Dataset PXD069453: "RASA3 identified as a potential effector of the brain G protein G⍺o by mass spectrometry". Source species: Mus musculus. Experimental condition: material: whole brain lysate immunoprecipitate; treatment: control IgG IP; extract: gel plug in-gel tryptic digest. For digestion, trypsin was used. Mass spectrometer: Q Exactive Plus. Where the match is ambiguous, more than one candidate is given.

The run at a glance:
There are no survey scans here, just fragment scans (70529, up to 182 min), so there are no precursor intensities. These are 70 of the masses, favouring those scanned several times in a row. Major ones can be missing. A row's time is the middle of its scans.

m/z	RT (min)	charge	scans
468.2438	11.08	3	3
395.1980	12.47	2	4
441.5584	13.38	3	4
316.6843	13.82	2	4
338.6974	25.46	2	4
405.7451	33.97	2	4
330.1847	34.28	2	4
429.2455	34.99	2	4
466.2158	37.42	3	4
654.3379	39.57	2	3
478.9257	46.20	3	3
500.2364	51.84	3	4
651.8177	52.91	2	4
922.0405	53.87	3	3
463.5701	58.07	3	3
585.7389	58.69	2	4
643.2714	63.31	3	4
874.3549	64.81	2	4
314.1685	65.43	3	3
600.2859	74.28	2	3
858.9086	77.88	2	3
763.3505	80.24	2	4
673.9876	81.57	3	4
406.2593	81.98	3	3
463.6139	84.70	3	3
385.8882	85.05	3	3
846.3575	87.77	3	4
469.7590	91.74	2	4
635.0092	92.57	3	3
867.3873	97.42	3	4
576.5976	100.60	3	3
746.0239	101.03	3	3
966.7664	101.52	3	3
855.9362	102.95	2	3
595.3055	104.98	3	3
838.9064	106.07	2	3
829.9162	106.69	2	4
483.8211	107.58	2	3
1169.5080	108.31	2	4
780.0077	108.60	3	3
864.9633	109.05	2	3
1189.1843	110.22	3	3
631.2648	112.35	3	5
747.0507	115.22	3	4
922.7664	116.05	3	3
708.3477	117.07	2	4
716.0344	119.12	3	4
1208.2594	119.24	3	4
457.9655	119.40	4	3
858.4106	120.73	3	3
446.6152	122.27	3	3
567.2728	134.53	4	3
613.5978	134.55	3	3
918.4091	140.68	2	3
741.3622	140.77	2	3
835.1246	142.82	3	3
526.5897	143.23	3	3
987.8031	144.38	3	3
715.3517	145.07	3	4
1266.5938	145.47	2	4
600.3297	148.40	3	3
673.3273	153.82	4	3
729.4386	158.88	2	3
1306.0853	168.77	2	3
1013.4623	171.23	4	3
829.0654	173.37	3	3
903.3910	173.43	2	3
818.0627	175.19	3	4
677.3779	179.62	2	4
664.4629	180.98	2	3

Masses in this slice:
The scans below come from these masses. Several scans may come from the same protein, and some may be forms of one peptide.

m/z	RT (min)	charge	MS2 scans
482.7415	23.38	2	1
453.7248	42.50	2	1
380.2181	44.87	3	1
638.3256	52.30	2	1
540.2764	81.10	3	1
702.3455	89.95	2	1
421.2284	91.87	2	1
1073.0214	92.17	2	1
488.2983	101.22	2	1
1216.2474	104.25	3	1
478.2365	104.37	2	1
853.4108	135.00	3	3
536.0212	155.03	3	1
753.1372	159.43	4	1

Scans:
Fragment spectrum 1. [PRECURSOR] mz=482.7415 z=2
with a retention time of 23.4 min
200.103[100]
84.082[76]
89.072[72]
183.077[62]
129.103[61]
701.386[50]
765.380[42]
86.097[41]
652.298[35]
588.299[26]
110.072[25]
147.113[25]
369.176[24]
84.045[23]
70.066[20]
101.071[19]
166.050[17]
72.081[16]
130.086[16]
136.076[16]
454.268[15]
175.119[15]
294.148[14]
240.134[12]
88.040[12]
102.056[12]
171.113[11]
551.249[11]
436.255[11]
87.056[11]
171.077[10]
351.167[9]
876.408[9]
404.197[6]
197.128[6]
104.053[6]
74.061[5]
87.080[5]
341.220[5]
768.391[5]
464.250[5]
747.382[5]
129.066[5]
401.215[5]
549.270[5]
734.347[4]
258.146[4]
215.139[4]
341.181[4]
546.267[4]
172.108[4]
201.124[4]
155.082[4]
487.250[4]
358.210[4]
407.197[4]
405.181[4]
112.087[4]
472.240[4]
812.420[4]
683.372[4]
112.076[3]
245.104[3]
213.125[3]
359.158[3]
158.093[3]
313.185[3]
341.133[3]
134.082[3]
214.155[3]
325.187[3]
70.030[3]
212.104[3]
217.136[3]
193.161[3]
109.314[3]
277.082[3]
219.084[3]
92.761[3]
Identified fragments: 147.11 y1, 294.15 y2, 551.25 y4, 652.30 y5, 765.38 y6, 200.10 b2, 313.19 b3, 129.10 y1-H2O, 130.09 y1-NH3, 358.21 y3-CH4SO, 404.20 y3-H2O, 405.18 y3-NH3, 487.25 y4-CH4SO, 588.30 y5-CH4SO, 701.39 y6-CH4SO, 876.41 y7-NH3, 183.08 b2-NH3, 172.11 a2, 359.16 TEQ internal, 472.24 QLTE internal, 74.06 immonium T, 84.05 immonium E-H2O, 84.08 immonium K-NH3, 86.10 immonium L/I, 101.07 immonium Q, 102.06 immonium E, 104.05 immonium M
Call: AQLTEQM(+15.99)K
Confidence: confident, 99%
From: SLIT-ROBO Rho GTPase-activating protein 2 (Srgap2, Q91Z67)

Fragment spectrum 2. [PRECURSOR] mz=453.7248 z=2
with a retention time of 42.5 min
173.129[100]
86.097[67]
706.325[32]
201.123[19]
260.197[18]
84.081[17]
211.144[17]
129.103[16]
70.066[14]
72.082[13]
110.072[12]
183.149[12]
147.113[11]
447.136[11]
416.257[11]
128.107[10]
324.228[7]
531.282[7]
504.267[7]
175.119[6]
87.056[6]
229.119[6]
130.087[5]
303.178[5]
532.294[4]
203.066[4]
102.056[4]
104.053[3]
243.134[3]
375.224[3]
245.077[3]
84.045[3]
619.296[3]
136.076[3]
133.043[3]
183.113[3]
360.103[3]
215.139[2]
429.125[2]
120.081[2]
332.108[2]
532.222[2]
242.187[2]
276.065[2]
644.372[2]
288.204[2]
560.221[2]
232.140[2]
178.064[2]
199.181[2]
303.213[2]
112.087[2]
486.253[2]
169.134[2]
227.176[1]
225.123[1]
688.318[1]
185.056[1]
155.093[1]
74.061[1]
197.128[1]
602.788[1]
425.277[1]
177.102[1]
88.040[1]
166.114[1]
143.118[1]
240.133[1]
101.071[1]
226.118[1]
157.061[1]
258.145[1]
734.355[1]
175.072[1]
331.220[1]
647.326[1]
Identified fragments: 147.11 y1, 260.20 y2, 375.22 y3, 504.27 y4, 619.30 y5, 706.33 y6, 201.12 b2, 532.22 b5, 129.10 y1-H2O, 130.09 y1-NH3, 242.19 y2-H2O, 486.25 y4-H2O, 688.32 y6-H2O, 183.11 b2-H2O, 173.13 a2, 175.07 SD-CO internal, 185.06 SD-H2O internal, 203.07 SD internal, 229.12 DL internal, 245.08 DE internal, 332.11 SDE internal, 360.10 DED internal, 447.14 SDED internal, 84.05 immonium E-H2O, 84.08 immonium K-NH3, 86.10 immonium L/I, 88.04 immonium D, 102.06 immonium E
Call: SLSDEDLK
Confidence: confident, 99%
From: PH and SEC7 domain-containing protein 3 (Psd3, Q2PFD7)

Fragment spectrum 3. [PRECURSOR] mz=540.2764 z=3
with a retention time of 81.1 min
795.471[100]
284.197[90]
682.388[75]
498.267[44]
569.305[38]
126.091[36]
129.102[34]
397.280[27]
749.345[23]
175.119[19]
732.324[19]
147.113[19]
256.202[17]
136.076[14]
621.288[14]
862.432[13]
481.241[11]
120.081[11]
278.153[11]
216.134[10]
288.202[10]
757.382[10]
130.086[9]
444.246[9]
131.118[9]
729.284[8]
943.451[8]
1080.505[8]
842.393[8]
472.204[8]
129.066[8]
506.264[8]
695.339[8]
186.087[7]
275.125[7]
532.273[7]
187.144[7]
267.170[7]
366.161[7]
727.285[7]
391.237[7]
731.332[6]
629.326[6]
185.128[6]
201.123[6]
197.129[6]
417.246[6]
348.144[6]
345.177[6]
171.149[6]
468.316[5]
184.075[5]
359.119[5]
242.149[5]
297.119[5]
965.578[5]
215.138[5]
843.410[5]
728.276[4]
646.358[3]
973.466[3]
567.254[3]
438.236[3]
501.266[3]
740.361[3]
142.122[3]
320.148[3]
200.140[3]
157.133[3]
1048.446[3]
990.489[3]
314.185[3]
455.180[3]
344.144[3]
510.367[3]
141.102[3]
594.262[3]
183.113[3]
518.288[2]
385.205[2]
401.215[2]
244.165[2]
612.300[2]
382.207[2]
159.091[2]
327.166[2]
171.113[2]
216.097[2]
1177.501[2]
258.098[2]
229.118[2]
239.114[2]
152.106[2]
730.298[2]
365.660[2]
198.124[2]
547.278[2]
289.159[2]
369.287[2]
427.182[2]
Identified fragments: 147.11 y1, 278.15 y2, 391.24 y3, 506.26 y4, 621.29 y5, 749.35 y6, 862.43 y7, 990.49 y8, 216.13 b2, 345.18 b3, 444.25 b4, 501.27 b5, 629.33 b6, 757.38 b7, 129.10 y1-H2O, 130.09 y1-NH3, 731.33 y6-H2O, 732.32 y6-NH3, 973.47 y8-NH3, 198.12 b2-H2O, 327.17 b3-H2O, 612.30 b6-NH3, 740.36 b7-NH3
Call: SKEVGQQLQDDLMK
Confidence: confident, 99%
From: SLIT-ROBO Rho GTPase-activating protein 2 (Srgap2, Q91Z67)

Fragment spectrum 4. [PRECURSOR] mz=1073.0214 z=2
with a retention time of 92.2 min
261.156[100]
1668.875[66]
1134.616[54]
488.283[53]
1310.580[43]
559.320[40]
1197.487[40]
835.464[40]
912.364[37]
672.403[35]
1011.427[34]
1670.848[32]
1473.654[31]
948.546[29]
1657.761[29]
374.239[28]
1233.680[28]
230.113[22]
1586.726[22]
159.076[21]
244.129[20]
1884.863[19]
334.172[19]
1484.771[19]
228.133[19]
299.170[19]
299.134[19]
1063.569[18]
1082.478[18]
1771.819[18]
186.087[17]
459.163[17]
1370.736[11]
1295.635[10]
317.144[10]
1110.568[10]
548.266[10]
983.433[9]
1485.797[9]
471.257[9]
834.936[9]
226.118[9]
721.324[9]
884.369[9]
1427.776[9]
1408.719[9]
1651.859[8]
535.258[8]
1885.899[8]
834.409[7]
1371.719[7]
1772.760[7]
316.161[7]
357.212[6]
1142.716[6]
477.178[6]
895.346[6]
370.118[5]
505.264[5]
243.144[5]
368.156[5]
Identified fragments: 261.16 y2, 374.24 y3, 488.28 y4, 559.32 y5, 672.40 y6, 835.46 y7, 948.55 y8, 1063.57 y9, 1134.62 y10, 1233.68 y11, 1370.74 y12, 1427.78 y13, 1484.77 y14, 1668.88 y16, 834.94 y16++, 159.08 b2, 230.11 b3, 317.14 b4, 477.18 b5, 912.36 b10, 1011.43 b11, 1082.48 b12, 1197.49 b13, 1310.58 b14, 1473.65 b15, 1586.73 b16, 1657.76 b17, 1771.82 b18, 1884.86 b19, 243.14 y2-H2O, 244.13 y2-NH3, 357.21 y3-NH3, 471.26 y4-NH3, 1651.86 y16-NH3, 299.13 b4-H2O, 459.16 b5-H2O, 884.37 a10, 983.43 a11, 186.09 AN internal, 228.13 NI internal, 299.17 LAN internal, 505.26 DIYL internal, 535.26 PSGGHV internal
Call: TGASC(+57.02)PSGGHVADIYLANINK
Confidence: confident, 99%
From: SLIT-ROBO Rho GTPase-activating protein 2 (Srgap2, Q91Z67)

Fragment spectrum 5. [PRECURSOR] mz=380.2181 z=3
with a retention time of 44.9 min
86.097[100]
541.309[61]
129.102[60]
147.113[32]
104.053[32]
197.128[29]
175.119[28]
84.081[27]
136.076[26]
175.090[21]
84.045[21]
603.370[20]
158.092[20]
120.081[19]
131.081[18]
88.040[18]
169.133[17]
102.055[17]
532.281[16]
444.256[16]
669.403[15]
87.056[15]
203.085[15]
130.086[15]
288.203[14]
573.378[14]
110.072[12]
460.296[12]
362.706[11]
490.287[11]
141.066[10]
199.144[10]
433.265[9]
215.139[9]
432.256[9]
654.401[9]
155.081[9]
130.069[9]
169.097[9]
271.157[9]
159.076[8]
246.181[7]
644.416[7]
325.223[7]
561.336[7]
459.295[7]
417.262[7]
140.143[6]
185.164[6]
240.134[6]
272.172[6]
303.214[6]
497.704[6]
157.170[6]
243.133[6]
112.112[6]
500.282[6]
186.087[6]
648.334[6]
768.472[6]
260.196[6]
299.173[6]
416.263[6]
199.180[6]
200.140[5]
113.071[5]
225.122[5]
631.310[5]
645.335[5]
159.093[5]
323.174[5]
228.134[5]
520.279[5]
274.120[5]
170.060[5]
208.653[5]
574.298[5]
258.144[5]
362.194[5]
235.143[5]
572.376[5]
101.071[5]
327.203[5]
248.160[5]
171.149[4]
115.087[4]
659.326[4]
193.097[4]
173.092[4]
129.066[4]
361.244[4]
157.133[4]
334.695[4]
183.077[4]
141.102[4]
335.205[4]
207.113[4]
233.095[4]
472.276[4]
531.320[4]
Identified fragments: 175.12 y1, 444.26 y4, 541.31 y5, 271.16 y5++, 669.40 y6, 335.21 y6++, 768.47 y7, 433.27 y8++, 203.09 b2, 274.12 b3, 158.09 y1-NH3, 175.09 a2, 240.13 AAP internal, 325.22 PVK internal, 84.08 immonium K-NH3, 104.05 immonium M
Call: MAAPVKPPATR
Confidence: confident, 99%
From: SLIT-ROBO Rho GTPase-activating protein 2 (Srgap2, Q91Z67)

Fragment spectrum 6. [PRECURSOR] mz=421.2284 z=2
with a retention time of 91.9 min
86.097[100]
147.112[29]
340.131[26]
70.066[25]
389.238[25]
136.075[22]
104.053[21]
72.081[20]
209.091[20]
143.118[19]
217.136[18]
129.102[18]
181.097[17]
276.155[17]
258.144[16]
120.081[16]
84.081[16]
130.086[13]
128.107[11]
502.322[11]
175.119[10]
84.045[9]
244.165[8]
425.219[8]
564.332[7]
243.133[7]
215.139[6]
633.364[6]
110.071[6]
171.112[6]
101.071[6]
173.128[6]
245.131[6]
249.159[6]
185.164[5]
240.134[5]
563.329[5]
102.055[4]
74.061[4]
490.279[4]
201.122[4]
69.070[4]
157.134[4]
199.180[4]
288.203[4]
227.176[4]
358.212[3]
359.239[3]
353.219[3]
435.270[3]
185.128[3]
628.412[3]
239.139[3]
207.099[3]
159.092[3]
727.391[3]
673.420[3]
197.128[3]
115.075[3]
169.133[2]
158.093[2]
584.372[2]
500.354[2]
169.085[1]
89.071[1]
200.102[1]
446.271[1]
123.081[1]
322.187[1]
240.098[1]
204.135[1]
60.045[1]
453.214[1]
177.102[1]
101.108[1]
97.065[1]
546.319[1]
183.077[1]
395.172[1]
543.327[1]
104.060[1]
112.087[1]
Identified fragments: 147.11 y1, 276.16 y2, 389.24 y3, 502.32 y4, 633.36 y5, 209.09 b2, 340.13 b3, 453.21 b4, 129.10 y1-H2O, 130.09 y1-NH3, 258.14 y2-H2O, 84.05 a1, 181.10 a2, 425.22 a4, 199.18 IL-CO internal, 215.14 LE-CO internal, 217.14 MI-CO internal, 227.18 IL internal, 243.13 LE internal, 245.13 MI internal, 358.21 MIL internal, 70.07 immonium P, 84.08 immonium K-NH3, 86.10 immonium L/I, 101.07 immonium Q, 101.11 immonium K, 102.06 immonium E, 104.05 immonium M
Call: (-17.03)-QPMILEK
Confidence: confident, 98%
From: Elongation factor Tu, mitochondrial (Tufm, Q8BFR5)

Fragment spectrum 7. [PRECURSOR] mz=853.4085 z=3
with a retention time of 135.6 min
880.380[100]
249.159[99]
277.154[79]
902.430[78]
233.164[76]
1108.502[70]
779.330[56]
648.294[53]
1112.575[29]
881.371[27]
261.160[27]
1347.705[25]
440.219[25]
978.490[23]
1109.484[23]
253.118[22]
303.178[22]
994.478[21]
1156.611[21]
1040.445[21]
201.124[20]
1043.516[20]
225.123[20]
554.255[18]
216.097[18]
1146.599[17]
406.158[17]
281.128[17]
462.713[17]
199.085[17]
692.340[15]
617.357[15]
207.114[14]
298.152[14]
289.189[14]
Identified fragments: none made
Call: not identified

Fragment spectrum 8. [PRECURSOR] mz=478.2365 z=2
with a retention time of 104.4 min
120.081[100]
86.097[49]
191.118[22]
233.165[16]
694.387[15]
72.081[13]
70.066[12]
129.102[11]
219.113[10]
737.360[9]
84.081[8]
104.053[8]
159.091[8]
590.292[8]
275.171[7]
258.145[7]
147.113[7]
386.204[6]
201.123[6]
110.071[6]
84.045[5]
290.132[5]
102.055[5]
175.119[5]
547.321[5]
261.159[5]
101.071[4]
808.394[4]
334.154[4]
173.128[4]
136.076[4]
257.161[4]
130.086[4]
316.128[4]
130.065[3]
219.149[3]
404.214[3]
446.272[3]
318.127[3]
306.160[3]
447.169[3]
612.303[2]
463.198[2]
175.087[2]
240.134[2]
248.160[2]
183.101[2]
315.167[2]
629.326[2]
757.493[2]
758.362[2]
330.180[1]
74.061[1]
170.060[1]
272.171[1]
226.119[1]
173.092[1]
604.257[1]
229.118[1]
Identified fragments: 147.11 y1, 275.17 y2, 404.21 y3, 590.29 y4, 737.36 y5, 808.39 y6, 219.11 b2, 129.10 y1-H2O, 130.09 y1-NH3, 257.16 y2-H2O, 258.15 y2-NH3, 386.20 y3-H2O, 191.12 a2, 306.16 FW-CO internal, 316.13 WE internal, 334.15 FW internal, 463.20 FWE internal, 84.05 immonium E-H2O, 84.08 immonium K-NH3, 101.07 immonium Q, 102.06 immonium E, 120.08 immonium F, 159.09 immonium W
Call: FAFWEQK
Confidence: confident, 99%
From: Unconventional myosin-XVIIIa (Myo18a, A0A4Y5WWJ7)

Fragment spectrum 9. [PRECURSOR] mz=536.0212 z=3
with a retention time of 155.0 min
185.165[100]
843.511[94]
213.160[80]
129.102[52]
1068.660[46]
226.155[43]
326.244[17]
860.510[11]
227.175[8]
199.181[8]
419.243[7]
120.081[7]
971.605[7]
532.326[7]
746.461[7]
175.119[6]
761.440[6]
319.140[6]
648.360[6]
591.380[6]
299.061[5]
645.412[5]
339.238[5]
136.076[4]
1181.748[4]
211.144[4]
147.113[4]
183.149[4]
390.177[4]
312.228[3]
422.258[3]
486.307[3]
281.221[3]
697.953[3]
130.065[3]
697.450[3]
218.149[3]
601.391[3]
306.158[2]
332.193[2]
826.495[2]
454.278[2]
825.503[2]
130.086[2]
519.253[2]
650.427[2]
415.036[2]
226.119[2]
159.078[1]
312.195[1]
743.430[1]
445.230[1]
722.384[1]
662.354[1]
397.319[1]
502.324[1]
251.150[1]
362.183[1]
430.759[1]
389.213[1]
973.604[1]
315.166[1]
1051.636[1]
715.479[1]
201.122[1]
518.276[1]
Identified fragments: 175.12 y1, 306.16 y2, 419.24 y3, 532.33 y4, 645.41 y5, 746.46 y6, 843.51 y7, 422.26 y7++, 971.61 y8, 486.31 y8++, 1068.66 y9, 1181.75 y10, 591.38 y10++, 697.45 y12++, 213.16 b2, 326.24 b3, 825.50 y7-H2O, 1051.64 y9-NH3, 185.17 a2, 183.15 LP-CO internal, 199.18 LL-CO internal, 211.14 LP internal, 226.16 PK internal, 227.18 LL internal, 339.24 LPK internal, 650.43 PKPTLI internal, 697.95 y12++ iso1
Call: VLLVLPKPTLIIMR
Confidence: confident, 99%
From: SLIT-ROBO Rho GTPase-activating protein 2 (Srgap2, Q91Z67)

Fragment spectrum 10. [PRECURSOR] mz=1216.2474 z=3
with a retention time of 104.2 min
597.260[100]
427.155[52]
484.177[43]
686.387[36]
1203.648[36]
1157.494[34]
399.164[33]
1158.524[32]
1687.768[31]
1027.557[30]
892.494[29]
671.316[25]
Identified fragments: 686.39 y6, 1027.56 y9, 427.16 b4, 484.18 b5, 597.26 b6, 1157.49 b12, 1687.77 b18, 1158.52 b24++, 399.16 a4, 671.32 PIMSQN internal
Call: SDSHGLGSSLTDSSSLGVGASC(+57.02)RPSSQPIMSQNLPK via the M+2 peak
Confidence: possible, 55%
Other candidates: something unlisted, possible, 45%
From: SLIT-ROBO Rho GTPase-activating protein 2 (Srgap2, Q91Z67), if the peptide is right

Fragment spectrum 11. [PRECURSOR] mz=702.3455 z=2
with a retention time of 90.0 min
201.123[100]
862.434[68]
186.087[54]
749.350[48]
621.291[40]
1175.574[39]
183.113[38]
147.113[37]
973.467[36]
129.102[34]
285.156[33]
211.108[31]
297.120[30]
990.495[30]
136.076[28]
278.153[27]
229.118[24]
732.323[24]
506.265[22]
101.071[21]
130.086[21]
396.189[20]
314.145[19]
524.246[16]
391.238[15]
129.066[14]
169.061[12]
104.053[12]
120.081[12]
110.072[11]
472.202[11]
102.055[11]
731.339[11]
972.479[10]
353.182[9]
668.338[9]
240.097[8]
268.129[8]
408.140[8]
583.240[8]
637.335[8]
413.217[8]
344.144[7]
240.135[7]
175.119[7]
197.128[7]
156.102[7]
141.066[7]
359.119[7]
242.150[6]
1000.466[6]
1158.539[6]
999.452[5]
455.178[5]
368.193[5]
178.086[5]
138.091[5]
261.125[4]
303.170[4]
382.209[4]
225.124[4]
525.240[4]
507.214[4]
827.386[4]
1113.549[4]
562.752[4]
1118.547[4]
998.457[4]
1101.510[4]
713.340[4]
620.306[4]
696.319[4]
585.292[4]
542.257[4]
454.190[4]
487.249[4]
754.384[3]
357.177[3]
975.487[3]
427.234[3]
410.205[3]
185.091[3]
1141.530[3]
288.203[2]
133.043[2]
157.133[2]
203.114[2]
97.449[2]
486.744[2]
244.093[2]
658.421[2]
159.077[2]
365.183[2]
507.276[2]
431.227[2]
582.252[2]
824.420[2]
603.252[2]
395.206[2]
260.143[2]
Compared with scan 3, the neutral mass is about 215.13 Da lighter. Shared peaks include scan 3's y1, y2, y3, y4, y5, y6, y7 and y8. Shifted by that mass: that scan's b4 to 229.12 (b2 here), b7 to 542.26 (b5 here).
Identified fragments: 147.11 y1, 278.15 y2, 391.24 y3, 506.27 y4, 621.29 y5, 749.35 y6, 862.43 y7, 990.50 y8, 1118.55 y9, 1175.57 y10, 229.12 b2, 542.26 b5, 129.10 y1-H2O, 130.09 y1-NH3, 260.14 y2-H2O, 261.13 y2-NH3, 731.34 y6-H2O, 732.32 y6-NH3, 972.48 y8-H2O, 973.47 y8-NH3, 486.74 y8-H2O++, 1158.54 y10-NH3, 211.11 b2-H2O, 268.13 b3-H2O, 396.19 b4-H2O, 524.25 b5-H2O, 637.34 b6-H2O, 102.06 a1, 201.12 a2, 186.09 GQ internal, 242.15 QL internal, 244.09 QD internal, 285.16 VGQ internal, 314.15 GQQ internal, 344.14 DDL internal, 357.18 LQD internal, 359.12 QDD internal, 413.22 VGQQ internal, 472.20 LQDD internal, 101.07 immonium Q, 104.05 immonium M
Call: EVGQQLQDDLMK
Confidence: confident, 99%
From: SLIT-ROBO Rho GTPase-activating protein 2 (Srgap2, Q91Z67)

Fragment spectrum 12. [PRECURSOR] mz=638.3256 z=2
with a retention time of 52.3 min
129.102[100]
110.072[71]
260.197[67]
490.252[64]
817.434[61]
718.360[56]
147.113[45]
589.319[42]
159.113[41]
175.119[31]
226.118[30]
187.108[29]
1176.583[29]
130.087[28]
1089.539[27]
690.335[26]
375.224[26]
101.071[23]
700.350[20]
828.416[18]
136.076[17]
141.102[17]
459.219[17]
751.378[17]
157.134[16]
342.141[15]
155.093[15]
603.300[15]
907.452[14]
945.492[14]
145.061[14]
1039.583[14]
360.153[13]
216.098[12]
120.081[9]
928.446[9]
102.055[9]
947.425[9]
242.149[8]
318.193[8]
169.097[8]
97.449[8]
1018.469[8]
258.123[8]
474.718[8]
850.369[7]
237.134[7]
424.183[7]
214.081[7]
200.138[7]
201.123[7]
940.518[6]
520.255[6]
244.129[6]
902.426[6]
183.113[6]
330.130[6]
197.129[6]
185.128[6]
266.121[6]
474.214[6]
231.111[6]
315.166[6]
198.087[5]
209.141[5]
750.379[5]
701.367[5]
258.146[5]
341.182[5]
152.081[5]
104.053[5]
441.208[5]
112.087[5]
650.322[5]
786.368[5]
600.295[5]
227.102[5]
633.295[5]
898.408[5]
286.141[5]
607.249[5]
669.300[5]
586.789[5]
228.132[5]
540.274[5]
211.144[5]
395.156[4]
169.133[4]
Identified fragments: 147.11 y1, 260.20 y2, 375.22 y3, 490.25 y4, 589.32 y5, 718.36 y6, 817.43 y7, 945.49 y8, 1089.54 y10, 1176.58 y11, 187.11 b2, 244.13 b3, 459.22 b5, 129.10 y1-H2O, 130.09 y1-NH3, 700.35 y6-H2O, 169.10 b2-H2O, 226.12 b3-H2O, 441.21 b5-H2O, 540.27 b6-H2O, 159.11 a2, 145.06 SG internal, 198.09 SQ-H2O internal, 200.14 QV-CO internal, 216.10 SQ internal, 228.13 QV internal, 315.17 SQV internal, 330.13 VN(+0.98)D internal, 360.15 SGSQ internal, 101.07 immonium Q, 102.06 immonium E
Call: VSGSQVEVN(+0.98)DIK
Confidence: confident, 99%
From: SLIT-ROBO Rho GTPase-activating protein 2 (Srgap2, Q91Z67) (or a close relative)

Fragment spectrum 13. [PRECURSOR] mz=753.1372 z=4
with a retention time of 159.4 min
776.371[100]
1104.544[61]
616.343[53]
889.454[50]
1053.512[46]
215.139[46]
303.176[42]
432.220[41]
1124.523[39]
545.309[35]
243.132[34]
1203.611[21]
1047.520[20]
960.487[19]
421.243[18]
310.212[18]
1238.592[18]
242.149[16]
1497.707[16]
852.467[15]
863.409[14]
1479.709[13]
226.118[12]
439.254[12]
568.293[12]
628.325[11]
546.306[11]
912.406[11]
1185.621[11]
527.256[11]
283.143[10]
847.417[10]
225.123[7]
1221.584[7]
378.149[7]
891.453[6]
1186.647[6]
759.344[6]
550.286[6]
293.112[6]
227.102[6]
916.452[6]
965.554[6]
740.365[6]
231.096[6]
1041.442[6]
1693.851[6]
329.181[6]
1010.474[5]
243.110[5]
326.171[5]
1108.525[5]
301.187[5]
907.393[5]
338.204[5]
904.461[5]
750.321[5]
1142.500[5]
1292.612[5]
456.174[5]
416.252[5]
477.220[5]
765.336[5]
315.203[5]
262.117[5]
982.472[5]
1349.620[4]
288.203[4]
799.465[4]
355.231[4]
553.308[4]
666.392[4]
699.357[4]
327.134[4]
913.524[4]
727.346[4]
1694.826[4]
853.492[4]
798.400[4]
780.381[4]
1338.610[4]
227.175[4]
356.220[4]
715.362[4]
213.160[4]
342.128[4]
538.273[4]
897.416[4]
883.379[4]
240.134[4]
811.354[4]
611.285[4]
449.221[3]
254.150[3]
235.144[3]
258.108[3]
Identified fragments: 303.18 y2, 432.22 y3, 545.31 y4, 616.34 y5, 776.37 y6, 889.45 y7, 960.49 y8, 1047.52 y9, 1104.54 y10, 1203.61 y11, 243.13 b2, 356.22 b3, 1497.71 b13, 1693.85 b15, 847.42 b15++, 759.34 y6-NH3, 1185.62 y11-H2O, 225.12 b2-H2O, 338.20 b3-H2O, 439.25 b4-H2O, 568.29 b5-H2O, 715.36 b6-H2O, 1479.71 b13-H2O, 740.37 b13-H2O++, 215.14 a2, 213.16 VI internal, 227.18 LL internal, 231.10 TE internal, 258.11 EQ internal, 310.21 PVI internal, 329.18 GSAL internal
Call: ELLTEFGYKGEETPVIVGSALC(+57.02)ALEQR
Confidence: confident, 99%
From: Elongation factor Tu, mitochondrial (Tufm, Q8BFR5)

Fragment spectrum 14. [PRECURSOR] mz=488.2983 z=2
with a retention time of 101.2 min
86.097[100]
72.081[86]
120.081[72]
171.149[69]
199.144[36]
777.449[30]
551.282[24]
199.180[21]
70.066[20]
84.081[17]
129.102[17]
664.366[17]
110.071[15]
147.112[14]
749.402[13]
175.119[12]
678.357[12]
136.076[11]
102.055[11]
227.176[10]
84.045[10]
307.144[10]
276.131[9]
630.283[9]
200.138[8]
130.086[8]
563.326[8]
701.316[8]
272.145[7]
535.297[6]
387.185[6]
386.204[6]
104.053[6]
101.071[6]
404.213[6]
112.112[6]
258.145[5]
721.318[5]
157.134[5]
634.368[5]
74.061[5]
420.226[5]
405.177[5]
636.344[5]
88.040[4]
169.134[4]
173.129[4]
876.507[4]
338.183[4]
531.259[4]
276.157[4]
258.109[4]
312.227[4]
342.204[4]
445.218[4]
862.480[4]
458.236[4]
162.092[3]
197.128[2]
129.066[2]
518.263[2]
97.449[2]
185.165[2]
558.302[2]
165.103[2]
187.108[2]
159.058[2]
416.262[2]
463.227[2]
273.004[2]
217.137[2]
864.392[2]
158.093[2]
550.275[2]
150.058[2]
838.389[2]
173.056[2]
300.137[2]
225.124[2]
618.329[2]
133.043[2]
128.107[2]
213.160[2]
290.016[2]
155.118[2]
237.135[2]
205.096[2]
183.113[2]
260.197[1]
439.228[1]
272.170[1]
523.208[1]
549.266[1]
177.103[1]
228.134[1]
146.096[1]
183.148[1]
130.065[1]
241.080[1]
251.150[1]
Identified fragments: 147.11 y1, 276.16 y2, 404.21 y3, 551.28 y4, 664.37 y5, 777.45 y6, 199.14 b2, 312.23 b3, 129.10 y1-H2O, 130.09 y1-NH3, 258.15 y2-H2O, 386.20 y3-H2O, 387.19 y3-NH3, 171.15 a2, 185.17 VL-CO internal, 199.18 LL-CO internal, 213.16 VL internal, 227.18 LL internal, 258.11 QE internal, 405.18 FQE internal, 518.26 LFQE internal, 72.08 immonium V, 84.05 immonium E-H2O, 84.08 immonium K-NH3, 86.10 immonium L/I, 101.07 immonium Q, 102.06 immonium E, 120.08 immonium F
Call: VVLLFQEK
Confidence: confident, 99%
From: Protein Njmu-R1 (Q9CYI0)

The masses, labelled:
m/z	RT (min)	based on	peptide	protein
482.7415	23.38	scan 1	AQLTEQM(+15.99)K	Srgap2
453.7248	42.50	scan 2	SLSDEDLK	Psd3
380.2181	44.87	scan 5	MAAPVKPPATR	Srgap2
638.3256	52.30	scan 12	VSGSQVEVN(+0.98)DIK	Srgap2 (or a close relative)
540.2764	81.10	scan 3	SKEVGQQLQDDLMK	Srgap2
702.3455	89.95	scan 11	EVGQQLQDDLMK	Srgap2
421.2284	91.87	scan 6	(-17.03)-QPMILEK	Tufm
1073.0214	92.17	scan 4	TGASC(+57.02)PSGGHVADIYLANINK	Srgap2
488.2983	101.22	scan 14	VVLLFQEK	Protein Njmu-R1 (Q9CYI0)
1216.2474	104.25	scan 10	SDSHGLGSSLTDSSSLGVGASC(+57.02)RPSSQPIMSQNLPK via the M+2 peak (uncertain)	Srgap2, if the peptide is right
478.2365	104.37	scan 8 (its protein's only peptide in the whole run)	FAFWEQK	Myo18a (rests on one peptide)
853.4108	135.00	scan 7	unlabelled	-
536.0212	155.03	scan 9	VLLVLPKPTLIIMR	Srgap2
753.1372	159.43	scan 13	ELLTEFGYKGEETPVIVGSALC(+57.02)ALEQR	Tufm

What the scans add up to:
- Scans 1, 3, 4, 5, 9, 11 and 12: 7 peptides of SLIT-ROBO Rho GTPase-activating protein 2 (Srgap2, Q91Z67). These scans cover residues 26-33, 142-155, 528-539, 604-617, 816-836 and 1030-1040 of its 1071 residues. 1 of the peptides could also come from a close relative. Scan 10 may belong here too.
- Scans 6 and 13: 2 peptides of Elongation factor Tu, mitochondrial (Tufm, Q8BFR5). These scans cover residues 201-227 and 412-418 of its 452 residues.